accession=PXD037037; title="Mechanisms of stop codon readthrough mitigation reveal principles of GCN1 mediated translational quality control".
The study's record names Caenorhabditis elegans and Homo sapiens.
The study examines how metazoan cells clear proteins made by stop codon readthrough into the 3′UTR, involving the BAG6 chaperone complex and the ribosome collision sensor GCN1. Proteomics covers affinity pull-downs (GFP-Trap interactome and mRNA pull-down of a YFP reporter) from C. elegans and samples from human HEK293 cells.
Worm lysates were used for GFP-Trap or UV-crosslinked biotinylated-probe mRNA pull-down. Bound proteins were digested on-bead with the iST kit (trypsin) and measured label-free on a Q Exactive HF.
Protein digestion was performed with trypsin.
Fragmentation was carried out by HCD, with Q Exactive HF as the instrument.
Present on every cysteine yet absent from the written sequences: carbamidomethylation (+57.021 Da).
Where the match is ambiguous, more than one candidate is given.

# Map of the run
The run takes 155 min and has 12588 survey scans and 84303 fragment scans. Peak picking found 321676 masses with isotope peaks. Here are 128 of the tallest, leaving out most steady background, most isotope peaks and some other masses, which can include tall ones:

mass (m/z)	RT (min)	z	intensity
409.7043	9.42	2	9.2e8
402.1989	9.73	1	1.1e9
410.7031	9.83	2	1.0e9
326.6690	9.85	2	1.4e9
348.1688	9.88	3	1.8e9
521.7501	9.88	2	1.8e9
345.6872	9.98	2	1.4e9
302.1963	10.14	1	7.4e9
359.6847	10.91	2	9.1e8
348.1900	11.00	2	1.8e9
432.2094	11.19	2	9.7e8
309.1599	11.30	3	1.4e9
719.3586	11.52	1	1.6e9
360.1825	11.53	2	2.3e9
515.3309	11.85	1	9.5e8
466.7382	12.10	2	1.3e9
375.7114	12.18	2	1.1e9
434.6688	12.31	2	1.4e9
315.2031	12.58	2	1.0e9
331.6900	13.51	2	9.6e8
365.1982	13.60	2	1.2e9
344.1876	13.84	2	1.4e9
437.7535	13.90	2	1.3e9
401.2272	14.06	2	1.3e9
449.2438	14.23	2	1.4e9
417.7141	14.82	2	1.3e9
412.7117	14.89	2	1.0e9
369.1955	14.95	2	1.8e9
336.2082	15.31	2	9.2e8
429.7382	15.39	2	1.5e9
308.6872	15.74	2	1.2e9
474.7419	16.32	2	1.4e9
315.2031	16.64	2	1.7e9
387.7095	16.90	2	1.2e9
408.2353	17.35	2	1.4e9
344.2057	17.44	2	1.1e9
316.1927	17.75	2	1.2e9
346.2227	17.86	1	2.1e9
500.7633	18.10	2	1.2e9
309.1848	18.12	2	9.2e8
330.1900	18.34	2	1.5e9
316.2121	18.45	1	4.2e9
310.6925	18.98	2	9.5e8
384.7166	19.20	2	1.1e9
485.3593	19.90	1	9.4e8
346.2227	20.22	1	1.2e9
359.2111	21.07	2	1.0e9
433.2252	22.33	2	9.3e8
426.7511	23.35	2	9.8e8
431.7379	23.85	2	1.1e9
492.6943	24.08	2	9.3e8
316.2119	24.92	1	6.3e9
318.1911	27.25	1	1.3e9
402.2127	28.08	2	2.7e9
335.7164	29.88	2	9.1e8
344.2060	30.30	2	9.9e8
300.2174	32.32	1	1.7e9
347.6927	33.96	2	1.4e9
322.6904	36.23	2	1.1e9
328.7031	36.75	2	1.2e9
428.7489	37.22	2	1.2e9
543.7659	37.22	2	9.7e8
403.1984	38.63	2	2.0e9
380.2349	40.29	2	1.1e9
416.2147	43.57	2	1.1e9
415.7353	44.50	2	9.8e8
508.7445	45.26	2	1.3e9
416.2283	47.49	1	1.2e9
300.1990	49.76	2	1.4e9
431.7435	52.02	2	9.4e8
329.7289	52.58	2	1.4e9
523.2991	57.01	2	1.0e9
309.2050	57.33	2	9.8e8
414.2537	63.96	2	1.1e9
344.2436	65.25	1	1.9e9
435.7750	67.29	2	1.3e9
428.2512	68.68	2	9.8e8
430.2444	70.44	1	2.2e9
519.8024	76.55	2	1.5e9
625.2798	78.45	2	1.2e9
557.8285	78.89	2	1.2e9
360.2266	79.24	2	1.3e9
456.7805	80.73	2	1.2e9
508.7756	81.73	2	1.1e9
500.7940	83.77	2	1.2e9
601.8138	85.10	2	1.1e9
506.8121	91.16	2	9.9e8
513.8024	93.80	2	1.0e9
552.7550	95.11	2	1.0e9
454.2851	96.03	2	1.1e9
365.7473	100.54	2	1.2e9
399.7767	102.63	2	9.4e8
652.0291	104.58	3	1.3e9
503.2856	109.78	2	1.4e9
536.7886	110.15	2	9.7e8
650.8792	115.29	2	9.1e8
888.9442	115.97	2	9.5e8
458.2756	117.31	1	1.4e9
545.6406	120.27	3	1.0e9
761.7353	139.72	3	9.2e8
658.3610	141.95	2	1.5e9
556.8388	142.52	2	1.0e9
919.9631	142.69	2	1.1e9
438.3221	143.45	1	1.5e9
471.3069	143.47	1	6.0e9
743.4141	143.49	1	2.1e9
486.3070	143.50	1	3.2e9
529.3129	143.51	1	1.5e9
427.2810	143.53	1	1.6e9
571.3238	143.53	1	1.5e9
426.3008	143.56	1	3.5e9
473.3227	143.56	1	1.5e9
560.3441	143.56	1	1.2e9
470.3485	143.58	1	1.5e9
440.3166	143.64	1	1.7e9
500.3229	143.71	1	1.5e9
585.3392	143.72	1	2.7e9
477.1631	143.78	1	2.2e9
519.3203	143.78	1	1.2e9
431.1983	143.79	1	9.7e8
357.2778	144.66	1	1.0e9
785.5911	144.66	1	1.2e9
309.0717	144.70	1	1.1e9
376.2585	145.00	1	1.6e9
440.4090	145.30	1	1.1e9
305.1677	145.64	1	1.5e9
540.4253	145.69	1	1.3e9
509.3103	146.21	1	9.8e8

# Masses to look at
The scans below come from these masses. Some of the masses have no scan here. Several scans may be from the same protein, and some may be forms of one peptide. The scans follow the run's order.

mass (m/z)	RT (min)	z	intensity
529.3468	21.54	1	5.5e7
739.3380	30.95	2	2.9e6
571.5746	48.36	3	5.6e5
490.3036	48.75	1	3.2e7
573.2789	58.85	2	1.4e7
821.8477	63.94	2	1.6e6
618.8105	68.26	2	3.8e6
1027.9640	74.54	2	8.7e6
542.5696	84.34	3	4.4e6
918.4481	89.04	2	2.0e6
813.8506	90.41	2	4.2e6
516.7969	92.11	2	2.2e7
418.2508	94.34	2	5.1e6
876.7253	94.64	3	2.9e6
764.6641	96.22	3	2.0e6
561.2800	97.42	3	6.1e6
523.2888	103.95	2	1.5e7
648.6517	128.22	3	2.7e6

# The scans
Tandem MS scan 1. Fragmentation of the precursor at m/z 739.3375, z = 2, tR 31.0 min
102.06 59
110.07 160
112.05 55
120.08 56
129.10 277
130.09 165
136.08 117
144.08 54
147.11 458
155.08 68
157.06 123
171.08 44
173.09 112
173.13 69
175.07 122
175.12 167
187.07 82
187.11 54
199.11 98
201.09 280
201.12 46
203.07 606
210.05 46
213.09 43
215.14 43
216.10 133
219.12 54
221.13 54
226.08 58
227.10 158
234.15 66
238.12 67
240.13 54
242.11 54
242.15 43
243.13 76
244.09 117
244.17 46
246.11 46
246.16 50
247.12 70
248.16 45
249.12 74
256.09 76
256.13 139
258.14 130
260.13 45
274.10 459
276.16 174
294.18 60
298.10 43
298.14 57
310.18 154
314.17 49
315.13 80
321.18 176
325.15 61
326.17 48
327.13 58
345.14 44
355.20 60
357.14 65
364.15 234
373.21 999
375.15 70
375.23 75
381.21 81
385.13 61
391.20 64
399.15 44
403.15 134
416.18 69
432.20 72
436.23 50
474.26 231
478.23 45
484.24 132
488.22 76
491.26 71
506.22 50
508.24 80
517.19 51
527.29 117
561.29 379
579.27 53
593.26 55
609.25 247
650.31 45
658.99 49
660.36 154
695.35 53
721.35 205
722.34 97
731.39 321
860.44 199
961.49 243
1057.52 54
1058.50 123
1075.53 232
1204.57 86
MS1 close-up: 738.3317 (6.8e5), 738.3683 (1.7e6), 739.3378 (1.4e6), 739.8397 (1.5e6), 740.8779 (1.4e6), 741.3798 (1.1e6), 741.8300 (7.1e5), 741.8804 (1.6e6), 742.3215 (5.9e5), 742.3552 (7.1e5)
Fragment assignments: 147.11 y1; 276.16 y2; 373.21 y3; 474.26 y4; 561.29 y5; 660.36 y6; 731.39 y7; 860.44 y8; 961.49 y9; 1075.53 y10; 1204.57 y11; 203.07 b2; 274.10 b3; 403.15 b4; 517.19 b5; 129.10 y1-H2O; 130.09 y1-NH3; 258.14 y2-H2O; 355.20 y3-H2O; 1057.52 y10-H2O; 1058.50 y10-NH3; 256.09 b3-H2O; 385.13 b4-H2O; 175.07 a2; 246.11 a3; 375.15 a4; 173.09 internal-AE-CO; 187.07 internal-DA; 187.11 internal-VS; 199.11 internal-TP; 201.09 internal-AE; 216.10 internal-NT; 226.08 internal-EN-H2O; 227.10 internal-PE; 244.09 internal-EN; 315.13 internal-AEN; 327.13 internal-ENT-H2O; 345.14 internal-ENT; 416.18 internal-AENT; 102.06 E immonium
Candidates, best first: {"SDAENTEAVSTPEK": 0.99}
Source protein: N-terminal methionine N(alpha)-acetyltransferase NatE (CELE_F40F4.7, Q20220)

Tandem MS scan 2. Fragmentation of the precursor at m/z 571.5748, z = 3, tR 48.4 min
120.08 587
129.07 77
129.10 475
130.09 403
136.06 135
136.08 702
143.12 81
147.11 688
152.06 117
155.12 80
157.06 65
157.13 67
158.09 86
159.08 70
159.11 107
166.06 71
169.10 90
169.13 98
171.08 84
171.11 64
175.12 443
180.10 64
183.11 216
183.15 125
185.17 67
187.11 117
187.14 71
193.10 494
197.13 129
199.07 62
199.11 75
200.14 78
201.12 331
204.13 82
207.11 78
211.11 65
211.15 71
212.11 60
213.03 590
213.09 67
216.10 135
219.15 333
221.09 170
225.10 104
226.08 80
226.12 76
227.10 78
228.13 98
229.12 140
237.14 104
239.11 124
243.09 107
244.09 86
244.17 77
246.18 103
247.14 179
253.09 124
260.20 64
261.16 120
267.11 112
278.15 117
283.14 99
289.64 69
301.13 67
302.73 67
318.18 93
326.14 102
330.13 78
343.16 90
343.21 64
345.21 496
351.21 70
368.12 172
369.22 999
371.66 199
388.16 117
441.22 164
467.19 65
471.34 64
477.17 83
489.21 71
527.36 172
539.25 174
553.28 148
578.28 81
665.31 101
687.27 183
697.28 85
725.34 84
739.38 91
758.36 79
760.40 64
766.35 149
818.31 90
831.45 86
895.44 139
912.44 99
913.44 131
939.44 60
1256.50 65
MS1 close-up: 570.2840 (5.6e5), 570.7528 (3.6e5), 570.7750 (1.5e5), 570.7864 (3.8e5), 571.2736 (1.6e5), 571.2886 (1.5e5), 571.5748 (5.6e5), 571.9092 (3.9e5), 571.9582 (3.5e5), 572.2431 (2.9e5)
Fragment assignments: 147.11 y1; 278.15 y2; 441.22 y3; 578.28 y4; 289.64 y4++; 665.31 y5; 766.35 y6; 1256.50 y10; 697.28 y11++; 221.09 b2; 687.27 b6; 818.31 b7; 129.10 y1-H2O; 130.09 y1-NH3; 193.10 a2; 326.14 internal-TSH; 368.12 internal-HDD; 388.16 internal-SHY; 467.19 internal-VHDD; 489.21 internal-TSHY; 136.08 Y immonium
Candidates, best first: {"GYVHDDMETSHYMK": 0.99}
Source protein: Methionine aminopeptidase 2 (map-2, H1UBK1)

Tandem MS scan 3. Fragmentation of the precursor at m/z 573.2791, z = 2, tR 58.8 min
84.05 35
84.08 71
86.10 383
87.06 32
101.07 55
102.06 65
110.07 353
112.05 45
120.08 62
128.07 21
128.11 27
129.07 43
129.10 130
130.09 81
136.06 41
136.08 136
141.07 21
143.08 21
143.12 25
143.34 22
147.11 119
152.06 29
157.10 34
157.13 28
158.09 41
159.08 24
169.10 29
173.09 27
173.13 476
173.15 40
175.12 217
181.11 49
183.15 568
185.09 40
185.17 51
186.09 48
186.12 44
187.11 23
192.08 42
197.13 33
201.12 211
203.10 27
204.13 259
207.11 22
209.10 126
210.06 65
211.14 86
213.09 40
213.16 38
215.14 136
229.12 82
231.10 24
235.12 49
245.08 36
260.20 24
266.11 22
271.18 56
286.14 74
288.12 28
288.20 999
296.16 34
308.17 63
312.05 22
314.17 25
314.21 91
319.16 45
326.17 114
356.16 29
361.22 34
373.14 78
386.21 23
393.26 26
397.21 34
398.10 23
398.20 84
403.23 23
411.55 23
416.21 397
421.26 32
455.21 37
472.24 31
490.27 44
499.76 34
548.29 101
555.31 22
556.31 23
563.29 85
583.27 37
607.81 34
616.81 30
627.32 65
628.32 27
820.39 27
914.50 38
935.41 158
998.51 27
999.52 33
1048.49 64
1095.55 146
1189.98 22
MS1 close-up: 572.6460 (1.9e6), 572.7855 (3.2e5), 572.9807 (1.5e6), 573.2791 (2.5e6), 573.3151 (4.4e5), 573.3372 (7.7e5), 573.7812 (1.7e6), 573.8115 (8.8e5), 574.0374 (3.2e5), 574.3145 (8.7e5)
Fragment assignments: 147.11 y1; 204.13 y2; 319.16 y3; 416.21 y4; 563.29 y5; 820.39 y7; 935.41 y8; 1048.49 y9; 211.14 b2; 326.17 b3; 455.21 b4; 583.27 b5; 129.10 y1-H2O; 130.09 y1-NH3; 186.12 y2-H2O; 187.11 y2-NH3; 398.20 y4-H2O; 183.15 a2; 373.14 internal-DEQ; 84.05 E-H2O immonium; 84.08 K-NH3 immonium; 86.10 L/I immonium; 101.07 Q immonium; 102.06 E immonium; 120.08 F immonium
Candidates, best first: {"PIDEQFPDGK": 0.99}
Source protein: Methionine aminopeptidase 2 (map-2, H1UBK1)

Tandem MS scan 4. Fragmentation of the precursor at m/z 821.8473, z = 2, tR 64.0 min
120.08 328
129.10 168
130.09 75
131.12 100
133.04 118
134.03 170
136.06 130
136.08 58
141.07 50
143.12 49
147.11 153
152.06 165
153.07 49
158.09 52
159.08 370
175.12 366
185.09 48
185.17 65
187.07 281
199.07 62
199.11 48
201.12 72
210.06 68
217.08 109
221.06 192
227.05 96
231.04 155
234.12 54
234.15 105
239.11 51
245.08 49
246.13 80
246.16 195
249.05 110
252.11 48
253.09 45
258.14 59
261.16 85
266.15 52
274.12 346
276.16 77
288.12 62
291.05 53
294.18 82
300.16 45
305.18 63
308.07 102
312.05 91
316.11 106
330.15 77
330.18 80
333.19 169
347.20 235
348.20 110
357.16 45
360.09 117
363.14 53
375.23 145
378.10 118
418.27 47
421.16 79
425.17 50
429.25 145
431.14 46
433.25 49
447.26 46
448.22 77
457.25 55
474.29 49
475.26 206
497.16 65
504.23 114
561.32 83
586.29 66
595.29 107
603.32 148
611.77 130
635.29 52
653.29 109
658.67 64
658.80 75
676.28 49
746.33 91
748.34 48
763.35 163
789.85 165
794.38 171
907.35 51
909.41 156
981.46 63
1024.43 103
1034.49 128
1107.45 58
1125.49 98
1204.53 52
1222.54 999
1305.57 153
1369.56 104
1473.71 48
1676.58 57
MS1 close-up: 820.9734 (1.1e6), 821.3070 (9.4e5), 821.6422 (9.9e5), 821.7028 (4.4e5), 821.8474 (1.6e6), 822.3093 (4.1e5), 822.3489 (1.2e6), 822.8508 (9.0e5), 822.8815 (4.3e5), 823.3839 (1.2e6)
Fragment assignments: 175.12 y1; 333.19 y3; 448.22 y4; 595.29 y5; 794.38 y7; 909.41 y8; 1024.43 y9; 1125.49 y10; 1222.54 y11; 611.77 y11++; 1369.56 y12; 274.12 b2; 421.16 b3; 158.09 y1-NH3; 1204.53 y11-H2O; 1305.57 y12-CH4SO; 676.28 y12-H2O++; 357.16 b3-CH4SO; 246.13 a2; 789.85 parent-CH4SO++; 120.08 F immonium; 133.04 C(cam) immonium
Candidates, best first: {"ICM[+15.9949]PTDDAQFDASR": 0.99}
Source protein: Probable histone-binding protein lin-53 (lin-53, P90916)

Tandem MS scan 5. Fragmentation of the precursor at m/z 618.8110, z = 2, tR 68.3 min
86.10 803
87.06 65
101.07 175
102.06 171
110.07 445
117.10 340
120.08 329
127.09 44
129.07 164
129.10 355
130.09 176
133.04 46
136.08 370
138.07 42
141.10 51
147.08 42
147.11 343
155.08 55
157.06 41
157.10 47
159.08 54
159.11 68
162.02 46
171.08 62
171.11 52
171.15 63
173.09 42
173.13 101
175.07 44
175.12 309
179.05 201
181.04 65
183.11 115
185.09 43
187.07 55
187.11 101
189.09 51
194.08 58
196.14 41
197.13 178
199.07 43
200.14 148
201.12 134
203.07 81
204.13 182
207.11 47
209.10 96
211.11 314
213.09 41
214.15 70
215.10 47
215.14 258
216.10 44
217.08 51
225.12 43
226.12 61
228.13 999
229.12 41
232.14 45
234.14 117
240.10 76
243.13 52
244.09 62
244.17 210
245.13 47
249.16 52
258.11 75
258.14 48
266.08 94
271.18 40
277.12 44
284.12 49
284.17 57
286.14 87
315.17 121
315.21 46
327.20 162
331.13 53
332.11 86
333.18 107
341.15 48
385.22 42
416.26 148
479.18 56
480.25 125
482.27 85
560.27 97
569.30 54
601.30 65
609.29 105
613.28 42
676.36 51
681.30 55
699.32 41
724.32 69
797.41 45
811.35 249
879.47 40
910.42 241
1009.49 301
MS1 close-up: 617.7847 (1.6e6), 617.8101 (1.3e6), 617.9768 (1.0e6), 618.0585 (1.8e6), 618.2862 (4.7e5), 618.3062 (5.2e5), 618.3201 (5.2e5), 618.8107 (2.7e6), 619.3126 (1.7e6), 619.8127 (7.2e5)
Fragment assignments: 147.11 y1; 204.13 y2; 333.18 y3; 480.25 y4; 609.29 y5; 724.32 y6; 811.35 y7; 910.42 y8; 1009.49 y9; 228.13 b2; 327.20 b3; 129.10 y1-H2O; 130.09 y1-NH3; 187.11 y2-NH3; 315.17 y3-H2O; 560.27 y10-H2O++; 211.11 b2-NH3; 200.14 a2; 479.18 internal-SDEF; 101.07 Q immonium; 102.06 E immonium; 120.08 F immonium
Candidates, best first: {"VQVVSDEFEGK": 0.99}
Source protein: Putative bolA-like protein K11H12.1 (K11H12.1, P91375)

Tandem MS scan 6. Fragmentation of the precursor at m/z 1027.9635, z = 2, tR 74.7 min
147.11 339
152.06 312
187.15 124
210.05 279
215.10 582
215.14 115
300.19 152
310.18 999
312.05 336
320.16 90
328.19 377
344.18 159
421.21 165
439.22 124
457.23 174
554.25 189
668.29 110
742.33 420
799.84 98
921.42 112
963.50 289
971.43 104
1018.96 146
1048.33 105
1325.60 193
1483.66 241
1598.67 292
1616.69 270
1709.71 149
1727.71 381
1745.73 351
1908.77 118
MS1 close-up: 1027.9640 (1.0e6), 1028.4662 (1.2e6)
Fragment assignments: 147.11 y1; 310.18 y2; 439.22 y3; 554.25 y4; 668.29 y5; 1325.60 y11; 1483.66 y13; 742.33 y13++; 1598.67 y14; 799.84 y14++; 1727.71 y15; 971.43 y17++; 215.10 b2; 328.19 b3; 457.23 b4; 1616.69 b15; 1745.73 b16; 421.21 y3-H2O; 1709.71 y15-H2O; 300.19 a3; 1018.96 parent-H2O++; 215.14 internal-TL; 344.18 internal-TLE
Candidates, best first: {"[+42.0106]-ATLEDGTSEDRVANDEYK": 0.99}
Source protein: Probable histone-binding protein lin-53 (lin-53, P90916)

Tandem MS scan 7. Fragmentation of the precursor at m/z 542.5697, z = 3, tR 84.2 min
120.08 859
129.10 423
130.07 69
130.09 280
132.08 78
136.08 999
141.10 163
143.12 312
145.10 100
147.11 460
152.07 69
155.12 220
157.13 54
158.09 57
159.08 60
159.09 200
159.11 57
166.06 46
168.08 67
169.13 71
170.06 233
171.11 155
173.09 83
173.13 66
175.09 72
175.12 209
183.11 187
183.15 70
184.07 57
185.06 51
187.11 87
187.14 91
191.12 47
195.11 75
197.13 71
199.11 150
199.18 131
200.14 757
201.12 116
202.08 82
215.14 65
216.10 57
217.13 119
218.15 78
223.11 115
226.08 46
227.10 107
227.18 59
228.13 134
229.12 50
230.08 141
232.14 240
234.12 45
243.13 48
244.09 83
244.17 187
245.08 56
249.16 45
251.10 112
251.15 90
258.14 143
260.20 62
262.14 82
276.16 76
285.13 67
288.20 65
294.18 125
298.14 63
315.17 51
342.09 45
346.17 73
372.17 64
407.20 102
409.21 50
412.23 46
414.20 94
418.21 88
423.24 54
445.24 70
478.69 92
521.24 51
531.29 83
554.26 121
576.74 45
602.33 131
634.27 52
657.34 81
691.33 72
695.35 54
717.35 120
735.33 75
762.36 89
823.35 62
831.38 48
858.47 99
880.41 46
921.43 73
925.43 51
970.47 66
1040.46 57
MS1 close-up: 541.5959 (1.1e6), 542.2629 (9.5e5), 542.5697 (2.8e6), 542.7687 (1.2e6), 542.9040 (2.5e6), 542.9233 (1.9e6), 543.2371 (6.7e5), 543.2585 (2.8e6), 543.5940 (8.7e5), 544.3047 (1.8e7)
Fragment assignments: 147.11 y1; 276.16 y2; 407.20 y3; 554.26 y4; 691.33 y5; 346.17 y5++; 762.36 y6; 925.43 y7; 1040.46 y8; 228.13 b2; 129.10 y1-H2O; 130.09 y1-NH3; 258.14 y2-H2O; 576.74 y9-NH3++; 200.14 a2; 372.17 internal-YAH; 120.08 F immonium; 136.08 Y immonium
Candidates, best first: {"NINDEDYAHFMEK": 0.99}
Source protein: MTOR-associated protein MEAK7 (eak-7, Q21342)

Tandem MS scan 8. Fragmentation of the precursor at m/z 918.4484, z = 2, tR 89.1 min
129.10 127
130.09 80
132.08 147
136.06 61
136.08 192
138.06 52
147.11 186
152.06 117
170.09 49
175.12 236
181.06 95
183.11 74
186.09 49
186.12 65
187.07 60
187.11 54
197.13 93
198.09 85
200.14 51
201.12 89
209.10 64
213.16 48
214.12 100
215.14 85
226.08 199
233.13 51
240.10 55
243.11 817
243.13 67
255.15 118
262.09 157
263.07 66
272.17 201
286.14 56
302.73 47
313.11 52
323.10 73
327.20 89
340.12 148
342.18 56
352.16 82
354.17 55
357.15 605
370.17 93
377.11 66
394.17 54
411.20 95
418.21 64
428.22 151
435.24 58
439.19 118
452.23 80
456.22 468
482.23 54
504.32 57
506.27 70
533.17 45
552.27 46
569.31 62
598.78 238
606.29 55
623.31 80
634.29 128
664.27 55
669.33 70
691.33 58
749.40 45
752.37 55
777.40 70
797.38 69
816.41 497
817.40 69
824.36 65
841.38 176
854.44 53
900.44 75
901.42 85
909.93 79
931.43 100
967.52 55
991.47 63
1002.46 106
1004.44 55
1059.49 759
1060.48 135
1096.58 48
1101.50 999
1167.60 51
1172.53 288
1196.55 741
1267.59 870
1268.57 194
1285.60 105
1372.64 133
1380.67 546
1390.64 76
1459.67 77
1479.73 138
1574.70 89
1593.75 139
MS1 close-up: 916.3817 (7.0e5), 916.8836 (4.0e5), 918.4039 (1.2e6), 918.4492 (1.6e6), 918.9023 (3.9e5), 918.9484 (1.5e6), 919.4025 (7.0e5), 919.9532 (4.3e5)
Fragment assignments: 175.12 y1; 272.17 y2; 435.24 y3; 506.27 y4; 669.33 y5; 816.41 y6; 931.43 y7; 1002.46 y8; 1059.49 y9; 1196.55 y10; 598.78 y10++; 1267.59 y11; 634.29 y11++; 1380.67 y12; 1479.73 y13; 797.38 y14++; 243.11 b2; 357.15 b3; 456.22 b4; 569.31 b5; 777.40 b7; 255.15 y2-NH3; 418.21 y3-NH3; 226.08 b2-NH3; 340.12 b3-NH3; 439.19 b4-NH3; 552.27 b5-NH3; 623.31 b6-NH3; 817.40 b8-NH3; 428.22 a4; 749.40 a7; 909.93 parent-NH3++; 186.12 internal-NV-CO; 187.07 internal-AD; 209.10 internal-AH; 213.16 internal-VI; 214.12 internal-NV; 327.20 internal-NVI; 342.18 internal-QNV; 136.08 Y immonium
Candidates, best first: {"NQNVIAHGADFYAYPR": 0.99}
Source protein: Peptidase S9 prolyl oligopeptidase catalytic domain-containing protein (dpf-4, Q19086)

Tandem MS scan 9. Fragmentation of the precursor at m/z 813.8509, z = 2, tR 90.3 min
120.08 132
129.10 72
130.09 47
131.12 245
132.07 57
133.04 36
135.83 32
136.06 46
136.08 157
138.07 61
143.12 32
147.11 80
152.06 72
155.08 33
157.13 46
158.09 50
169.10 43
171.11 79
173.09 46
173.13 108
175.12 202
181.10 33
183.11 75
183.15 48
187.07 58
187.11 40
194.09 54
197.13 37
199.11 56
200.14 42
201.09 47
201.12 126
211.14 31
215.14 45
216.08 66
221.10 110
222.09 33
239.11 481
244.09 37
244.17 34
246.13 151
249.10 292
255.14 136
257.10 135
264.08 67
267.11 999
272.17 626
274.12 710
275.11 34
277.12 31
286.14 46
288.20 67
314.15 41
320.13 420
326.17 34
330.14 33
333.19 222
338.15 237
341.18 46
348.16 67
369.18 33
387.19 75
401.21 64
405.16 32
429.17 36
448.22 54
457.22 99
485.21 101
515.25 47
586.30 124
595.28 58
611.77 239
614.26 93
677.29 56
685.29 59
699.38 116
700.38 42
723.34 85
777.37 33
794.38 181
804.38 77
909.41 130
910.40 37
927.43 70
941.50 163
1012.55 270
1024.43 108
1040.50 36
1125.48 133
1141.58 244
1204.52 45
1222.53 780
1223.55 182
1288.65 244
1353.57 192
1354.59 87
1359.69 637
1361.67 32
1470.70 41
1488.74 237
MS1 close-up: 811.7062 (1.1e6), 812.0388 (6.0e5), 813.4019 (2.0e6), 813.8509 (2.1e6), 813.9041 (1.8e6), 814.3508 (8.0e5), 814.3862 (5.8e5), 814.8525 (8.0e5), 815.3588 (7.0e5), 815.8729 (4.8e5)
Against scan 4, this peptide measures about 15.99 Da lighter. Shared peaks include that scan's y4, y5, y7, y8, y9, y10, y11 and y11++. Moved by the same mass: that scan's b3 to 405.16, y12 to 1353.57.
Fragment assignments: 175.12 y1; 333.19 y3; 448.22 y4; 595.28 y5; 723.34 y6; 794.38 y7; 909.41 y8; 1024.43 y9; 1125.48 y10; 1222.53 y11; 611.77 y11++; 1353.57 y12; 677.29 y12++; 274.12 b2; 405.16 b3; 158.09 y1-NH3; 1204.52 y11-H2O; 246.13 a2; 429.17 internal-PTDD; 120.08 F immonium; 133.04 C(cam) immonium
Candidates, best first: {"ICMPTDDAQFDASR": 0.99}
Source protein: Probable histone-binding protein lin-53 (lin-53, P90916)
Likely co-fragmented peptide: HEAFEAEIIANEPR/2 at m/z 813.40, with 267.11 b2; 272.17 y2; 338.15 b3; 401.21 y3; 485.21 b4; 515.25 y4; 586.30 y5; 614.26 b5; 685.29 b6; 699.38 y6; 927.43 b8; 941.50 y8; 1012.55 y9; 1040.50 b9; 1141.58 y10; 1288.65 y11; 1359.69 y12; 1488.74 y13

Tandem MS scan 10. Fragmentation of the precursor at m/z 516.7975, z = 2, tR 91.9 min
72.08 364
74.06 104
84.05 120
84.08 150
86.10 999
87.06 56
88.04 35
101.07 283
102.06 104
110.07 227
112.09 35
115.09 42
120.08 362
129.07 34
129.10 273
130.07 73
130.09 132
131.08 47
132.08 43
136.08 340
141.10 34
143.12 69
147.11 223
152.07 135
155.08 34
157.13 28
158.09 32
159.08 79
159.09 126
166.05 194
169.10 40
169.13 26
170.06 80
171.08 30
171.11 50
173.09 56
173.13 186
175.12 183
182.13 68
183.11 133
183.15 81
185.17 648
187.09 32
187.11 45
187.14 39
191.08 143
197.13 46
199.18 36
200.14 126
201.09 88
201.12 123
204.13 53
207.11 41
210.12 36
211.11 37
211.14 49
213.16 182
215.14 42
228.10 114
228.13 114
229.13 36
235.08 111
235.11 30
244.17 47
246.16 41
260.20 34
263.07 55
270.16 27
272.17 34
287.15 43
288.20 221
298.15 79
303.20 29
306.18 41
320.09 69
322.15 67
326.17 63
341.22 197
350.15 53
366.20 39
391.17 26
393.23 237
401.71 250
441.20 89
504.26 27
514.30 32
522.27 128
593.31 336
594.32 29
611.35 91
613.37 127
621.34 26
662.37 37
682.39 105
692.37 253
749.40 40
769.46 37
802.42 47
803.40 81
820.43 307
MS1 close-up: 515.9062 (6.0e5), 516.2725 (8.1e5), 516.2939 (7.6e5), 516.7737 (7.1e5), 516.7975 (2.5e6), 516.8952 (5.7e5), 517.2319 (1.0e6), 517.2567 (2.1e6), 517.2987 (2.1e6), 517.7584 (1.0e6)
Fragment assignments: 246.16 y2; 393.23 y3; 522.27 y4; 593.31 y5; 692.37 y6; 820.43 y7; 213.16 b2; 341.22 b3; 504.26 y4-H2O; 802.42 y7-H2O; 803.40 y7-NH3; 401.71 y7-H2O++; 185.17 a2; 72.08 V immonium; 84.05 E-H2O immonium; 86.10 L/I immonium; 101.07 Q immonium; 102.06 E immonium; 112.09 R-NH3 immonium; 120.08 F immonium
Candidates, best first: {"LVQVAEFRA": 0.99}
Source protein: MPN domain-containing protein (CELE_F25H2.4, Q93568)

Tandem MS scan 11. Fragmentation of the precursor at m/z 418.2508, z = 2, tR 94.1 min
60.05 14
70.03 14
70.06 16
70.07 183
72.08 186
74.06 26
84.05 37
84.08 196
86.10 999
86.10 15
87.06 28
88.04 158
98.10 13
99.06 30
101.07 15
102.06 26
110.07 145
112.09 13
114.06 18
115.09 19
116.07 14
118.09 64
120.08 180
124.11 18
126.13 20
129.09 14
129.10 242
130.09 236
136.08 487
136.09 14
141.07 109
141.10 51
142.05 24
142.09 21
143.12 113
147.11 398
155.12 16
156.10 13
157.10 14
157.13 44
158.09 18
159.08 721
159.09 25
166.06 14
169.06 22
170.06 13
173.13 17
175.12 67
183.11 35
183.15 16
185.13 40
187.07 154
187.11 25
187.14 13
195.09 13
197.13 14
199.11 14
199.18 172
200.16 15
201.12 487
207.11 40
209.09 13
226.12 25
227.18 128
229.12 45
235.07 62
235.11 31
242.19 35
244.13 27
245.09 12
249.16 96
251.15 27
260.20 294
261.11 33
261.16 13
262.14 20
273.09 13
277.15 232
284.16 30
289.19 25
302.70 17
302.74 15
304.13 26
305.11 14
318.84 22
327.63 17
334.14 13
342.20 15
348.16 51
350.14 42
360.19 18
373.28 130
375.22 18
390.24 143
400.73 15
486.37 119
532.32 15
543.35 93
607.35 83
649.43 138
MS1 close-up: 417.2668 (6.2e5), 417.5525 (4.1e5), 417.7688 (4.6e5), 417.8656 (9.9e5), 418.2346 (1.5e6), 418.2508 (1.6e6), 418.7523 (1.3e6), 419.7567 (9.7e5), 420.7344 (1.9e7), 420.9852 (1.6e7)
Fragment assignments: 147.11 y1; 260.20 y2; 373.28 y3; 486.37 y4; 649.43 y5; 187.07 b2; 350.14 b3; 129.10 y1-H2O; 130.09 y1-NH3; 242.19 y2-H2O; 169.06 b2-H2O; 159.08 a2; 199.18 internal-LL-CO; 227.18 internal-LL; 249.16 internal-YL-CO; 277.15 internal-YL; 390.24 internal-YLL; 84.05 E-H2O immonium; 84.08 K-NH3 immonium; 86.10 L/I immonium; 102.06 E immonium; 136.08 Y immonium
Candidates, best first: {"GEYLLLK": 0.55, "something unlisted": 0.45}

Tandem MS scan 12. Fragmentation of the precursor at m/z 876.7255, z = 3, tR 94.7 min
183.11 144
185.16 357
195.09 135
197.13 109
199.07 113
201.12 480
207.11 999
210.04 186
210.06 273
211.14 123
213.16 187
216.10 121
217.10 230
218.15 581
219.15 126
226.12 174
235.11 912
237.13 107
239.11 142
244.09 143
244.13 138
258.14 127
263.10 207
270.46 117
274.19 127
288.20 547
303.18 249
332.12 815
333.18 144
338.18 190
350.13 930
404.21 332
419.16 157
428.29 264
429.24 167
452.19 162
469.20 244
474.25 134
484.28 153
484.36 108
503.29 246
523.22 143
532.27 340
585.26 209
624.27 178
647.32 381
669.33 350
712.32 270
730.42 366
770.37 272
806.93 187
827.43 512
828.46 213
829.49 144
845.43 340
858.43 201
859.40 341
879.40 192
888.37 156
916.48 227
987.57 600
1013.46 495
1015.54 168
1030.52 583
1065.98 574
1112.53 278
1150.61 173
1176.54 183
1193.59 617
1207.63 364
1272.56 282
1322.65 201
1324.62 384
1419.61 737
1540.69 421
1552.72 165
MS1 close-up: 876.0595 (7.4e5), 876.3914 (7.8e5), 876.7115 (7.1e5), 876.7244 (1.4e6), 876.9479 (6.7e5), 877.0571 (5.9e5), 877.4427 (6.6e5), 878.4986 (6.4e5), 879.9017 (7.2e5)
Fragment assignments: 218.15 y2; 333.18 y3; 404.21 y4; 532.27 y5; 669.33 y6; 770.37 y7; 1013.46 y9; 1112.53 y10; 1272.56 y11; 1065.98 y19++; 235.11 b2; 350.13 b3; 201.12 y2-NH3; 217.10 b2-H2O; 332.12 b3-H2O; 207.11 a2; 338.18 internal-THV; 452.19 internal-HQAD
Candidates, best first: {"FSDFSATDTHVFCVNETHQADAK picked at isotope +1": 0.99}
Source protein: Peptidase S9 prolyl oligopeptidase catalytic domain-containing protein (dpf-4, Q19086)

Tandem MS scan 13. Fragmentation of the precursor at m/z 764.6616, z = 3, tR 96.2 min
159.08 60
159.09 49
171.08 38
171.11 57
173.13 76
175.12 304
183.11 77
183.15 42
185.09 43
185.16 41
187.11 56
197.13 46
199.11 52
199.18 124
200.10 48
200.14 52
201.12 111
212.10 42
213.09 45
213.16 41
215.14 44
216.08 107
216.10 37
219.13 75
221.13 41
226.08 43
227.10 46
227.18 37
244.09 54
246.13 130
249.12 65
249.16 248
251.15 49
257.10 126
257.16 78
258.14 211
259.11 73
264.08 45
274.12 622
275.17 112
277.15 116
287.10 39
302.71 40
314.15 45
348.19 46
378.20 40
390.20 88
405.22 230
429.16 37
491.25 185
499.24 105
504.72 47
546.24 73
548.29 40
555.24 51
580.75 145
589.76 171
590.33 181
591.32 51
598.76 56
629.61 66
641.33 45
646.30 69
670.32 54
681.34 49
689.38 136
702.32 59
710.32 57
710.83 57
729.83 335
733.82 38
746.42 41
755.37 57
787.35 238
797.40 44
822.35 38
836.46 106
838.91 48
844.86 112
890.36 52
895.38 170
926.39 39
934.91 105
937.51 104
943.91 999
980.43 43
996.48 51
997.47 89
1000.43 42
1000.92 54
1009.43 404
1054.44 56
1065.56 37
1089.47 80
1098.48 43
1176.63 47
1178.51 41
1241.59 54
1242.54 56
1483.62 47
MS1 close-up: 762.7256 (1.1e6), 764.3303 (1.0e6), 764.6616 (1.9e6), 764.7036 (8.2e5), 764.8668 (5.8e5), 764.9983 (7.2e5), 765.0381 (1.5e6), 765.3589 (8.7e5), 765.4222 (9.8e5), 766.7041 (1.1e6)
Fragment assignments: 175.12 y1; 405.22 y3; 997.47 y8; 499.24 y8++; 729.83 y12++; 787.35 y13++; 844.86 y14++; 895.38 y15++; 943.91 y16++; 629.61 y16+++; 1009.43 y17++; 274.12 b2; 980.43 y8-NH3; 1242.54 y10-NH3; 934.91 y16-H2O++; 1000.43 y17-H2O++; 1000.92 y17-NH3++; 246.13 a2; 159.08 internal-AS; 171.11 internal-PT-CO; 199.11 internal-PT; 200.10 internal-AQ; 429.16 internal-PTDD
Candidates, best first: {"ICMPTDDAQFDASRYDTER picked at isotope +1": 0.99}
Source protein: Probable histone-binding protein lin-53 (lin-53, P90916)

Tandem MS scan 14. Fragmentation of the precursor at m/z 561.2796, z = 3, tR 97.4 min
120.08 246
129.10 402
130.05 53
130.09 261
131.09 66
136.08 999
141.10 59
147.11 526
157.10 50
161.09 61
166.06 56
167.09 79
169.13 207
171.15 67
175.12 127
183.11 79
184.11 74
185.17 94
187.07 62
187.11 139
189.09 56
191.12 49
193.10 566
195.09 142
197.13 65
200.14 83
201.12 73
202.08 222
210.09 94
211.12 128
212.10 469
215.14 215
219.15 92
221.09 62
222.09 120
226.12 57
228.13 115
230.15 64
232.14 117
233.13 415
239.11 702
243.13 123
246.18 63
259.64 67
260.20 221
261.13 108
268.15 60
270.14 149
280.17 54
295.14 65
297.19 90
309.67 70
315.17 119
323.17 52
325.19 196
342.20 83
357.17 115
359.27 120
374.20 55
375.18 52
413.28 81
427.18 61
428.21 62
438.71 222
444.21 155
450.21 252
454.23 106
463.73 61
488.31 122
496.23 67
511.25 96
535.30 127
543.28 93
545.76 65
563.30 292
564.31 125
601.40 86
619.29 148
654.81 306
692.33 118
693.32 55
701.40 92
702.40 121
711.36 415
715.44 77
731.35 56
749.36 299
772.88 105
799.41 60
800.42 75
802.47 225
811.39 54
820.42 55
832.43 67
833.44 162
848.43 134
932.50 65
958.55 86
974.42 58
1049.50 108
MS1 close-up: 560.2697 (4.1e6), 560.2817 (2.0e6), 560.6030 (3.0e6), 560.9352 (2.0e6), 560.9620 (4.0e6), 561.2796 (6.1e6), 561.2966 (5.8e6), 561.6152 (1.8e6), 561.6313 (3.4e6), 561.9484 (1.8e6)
Fragment assignments: 175.12 y1; 232.14 y2; 309.67 y5++; 438.71 y7++; 496.23 y8++; 545.76 y9++; 619.29 y10++; 654.81 y11++; 711.36 y12++; 261.13 b2; 974.42 y8-NH3; 197.13 b2-CH4SO; 233.13 a2; 120.08 F immonium
Candidates, best first: {"M[+15.9949]ILAFVDEETREGR": 0.99}
Source protein: Calsequestrin (csq-1, Q20203)

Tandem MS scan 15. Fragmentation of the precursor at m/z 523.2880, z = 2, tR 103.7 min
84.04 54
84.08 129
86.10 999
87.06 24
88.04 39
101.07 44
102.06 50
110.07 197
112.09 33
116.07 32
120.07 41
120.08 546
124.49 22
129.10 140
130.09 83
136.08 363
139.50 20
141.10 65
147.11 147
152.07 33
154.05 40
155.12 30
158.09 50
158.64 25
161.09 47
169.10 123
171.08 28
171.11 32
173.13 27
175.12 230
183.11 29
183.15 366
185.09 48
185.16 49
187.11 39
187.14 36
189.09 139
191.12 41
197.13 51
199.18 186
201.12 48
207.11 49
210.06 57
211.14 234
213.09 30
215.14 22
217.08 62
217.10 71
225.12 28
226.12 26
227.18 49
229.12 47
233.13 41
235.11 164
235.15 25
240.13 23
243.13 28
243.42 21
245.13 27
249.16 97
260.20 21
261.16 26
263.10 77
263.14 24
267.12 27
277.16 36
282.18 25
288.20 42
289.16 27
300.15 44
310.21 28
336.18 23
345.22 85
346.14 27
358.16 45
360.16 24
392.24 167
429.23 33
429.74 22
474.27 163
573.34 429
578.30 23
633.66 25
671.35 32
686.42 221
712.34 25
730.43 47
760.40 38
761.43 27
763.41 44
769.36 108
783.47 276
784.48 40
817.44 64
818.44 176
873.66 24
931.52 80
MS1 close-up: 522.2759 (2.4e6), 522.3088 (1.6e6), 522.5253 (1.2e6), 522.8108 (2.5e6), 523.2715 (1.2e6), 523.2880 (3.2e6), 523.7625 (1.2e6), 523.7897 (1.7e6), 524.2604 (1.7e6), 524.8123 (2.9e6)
Fragment assignments: 175.12 y1; 345.22 y3; 474.27 y4; 573.34 y5; 686.42 y6; 783.47 y7; 392.24 y7++; 263.10 b2; 158.09 y1-NH3; 235.11 a2; 171.11 internal-AV; 183.15 internal-PL-CO; 185.09 internal-DP-CO; 201.12 internal-VE-CO; 211.14 internal-PL; 213.09 internal-DP; 229.12 internal-VE; 300.15 internal-VEA; 310.21 internal-PLV; 84.04 E-H2O immonium; 86.10 L/I immonium; 88.04 D immonium; 102.06 E immonium; 112.09 R-NH3 immonium; 120.08 F immonium
Candidates, best first: {"FDPLVEAVR": 0.99}
Source protein: Methionine aminopeptidase 2 (map-2, H1UBK1)

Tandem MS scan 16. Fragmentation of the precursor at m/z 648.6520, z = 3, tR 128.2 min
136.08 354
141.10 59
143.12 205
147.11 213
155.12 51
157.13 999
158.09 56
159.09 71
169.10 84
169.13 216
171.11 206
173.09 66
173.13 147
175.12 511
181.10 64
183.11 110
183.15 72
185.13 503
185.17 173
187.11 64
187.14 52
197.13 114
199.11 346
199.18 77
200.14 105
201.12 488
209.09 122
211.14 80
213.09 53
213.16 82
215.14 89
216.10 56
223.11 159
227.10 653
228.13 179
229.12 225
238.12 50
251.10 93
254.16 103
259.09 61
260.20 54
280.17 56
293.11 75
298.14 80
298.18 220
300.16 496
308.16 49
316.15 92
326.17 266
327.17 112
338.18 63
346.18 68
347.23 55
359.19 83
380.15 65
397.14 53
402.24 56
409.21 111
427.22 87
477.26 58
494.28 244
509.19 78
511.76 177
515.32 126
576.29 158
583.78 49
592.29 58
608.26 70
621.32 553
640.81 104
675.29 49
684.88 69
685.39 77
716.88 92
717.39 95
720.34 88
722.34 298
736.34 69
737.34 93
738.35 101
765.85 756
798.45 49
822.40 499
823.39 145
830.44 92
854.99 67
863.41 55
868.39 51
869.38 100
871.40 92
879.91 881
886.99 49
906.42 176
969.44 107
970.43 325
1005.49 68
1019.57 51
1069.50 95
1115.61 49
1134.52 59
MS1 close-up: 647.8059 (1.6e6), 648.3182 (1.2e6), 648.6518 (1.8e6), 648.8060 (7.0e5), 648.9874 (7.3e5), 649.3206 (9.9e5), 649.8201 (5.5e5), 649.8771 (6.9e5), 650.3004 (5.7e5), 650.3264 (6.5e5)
Fragment assignments: 175.12 y1; 494.28 y3; 511.76 y7++; 576.29 y8++; 640.81 y9++; 722.34 y10++; 765.85 y11++; 822.40 y12++; 879.91 y13++; 185.13 b2; 300.16 b3; 158.09 y1-NH3; 477.26 y3-NH3; 592.29 y4-NH3; 720.34 y5-NH3; 906.42 y6-NH3; 1005.49 y7-NH3; 871.40 y13-NH3++; 157.13 a2; 173.13 internal-IS-CO; 183.11 internal-IS-H2O; 201.12 internal-IS; 223.11 internal-SY-CO; 229.12 internal-LD; 251.10 internal-SY; 259.09 internal-EE; 293.11 internal-YE; 298.14 internal-DIS-H2O; 316.15 internal-DIS; 380.15 internal-SYE; 509.19 internal-SYEE; 136.08 Y immonium; 159.09 W immonium
Candidates, best first: {"ALDISYEEVWQDYRR picked at isotope +1": 0.99}
Source protein: Methionine aminopeptidase 2 (map-2, H1UBK1)

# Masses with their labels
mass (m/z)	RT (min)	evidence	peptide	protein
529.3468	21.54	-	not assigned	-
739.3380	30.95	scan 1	SDAENTEAVSTPEK	N-terminal methionine N(alpha)-acetyltransferase NatE (Q20220)
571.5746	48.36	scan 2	GYVHDDMETSHYMK	map-2
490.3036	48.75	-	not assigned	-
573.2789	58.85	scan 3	PIDEQFPDGK	map-2
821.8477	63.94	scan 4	ICM[+15.9949]PTDDAQFDASR	lin-53
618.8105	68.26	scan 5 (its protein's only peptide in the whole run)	VQVVSDEFEGK	K11H12.1 (rests on one peptide)
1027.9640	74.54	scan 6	[+42.0106]-ATLEDGTSEDRVANDEYK	lin-53
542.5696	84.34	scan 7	NINDEDYAHFMEK	eak-7
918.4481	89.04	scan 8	NQNVIAHGADFYAYPR	dpf-4
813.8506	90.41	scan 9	ICMPTDDAQFDASR	lin-53
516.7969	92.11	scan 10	LVQVAEFRA	MPN domain-containing protein (Q93568)
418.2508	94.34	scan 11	GEYLLLK (uncertain)	-
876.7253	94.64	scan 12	FSDFSATDTHVFCVNETHQADAK picked at isotope +1	dpf-4
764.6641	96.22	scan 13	ICMPTDDAQFDASRYDTER picked at isotope +1	lin-53
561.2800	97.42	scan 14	M[+15.9949]ILAFVDEETREGR	csq-1
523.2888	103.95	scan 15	FDPLVEAVR	map-2
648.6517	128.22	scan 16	ALDISYEEVWQDYRR picked at isotope +1	map-2

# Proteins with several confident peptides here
- Scans 2, 3, 15 and 16: 4 peptides of Methionine aminopeptidase 2 (map-2, H1UBK1). These scans cover residues 105-114, 145-159, 261-269 and 360-373 of its 468 residues.
- Scans 4, 6, 9 and 13: 3 peptides of Probable histone-binding protein lin-53 (lin-53, P90916). These scans cover residues 2-19 and 80-98 of its 417 residues.
- Scans 8 and 12: 2 peptides of Peptidase S9 prolyl oligopeptidase catalytic domain-containing protein (dpf-4, Q19086). These scans cover residues 121-143 and 158-173 of its 643 residues.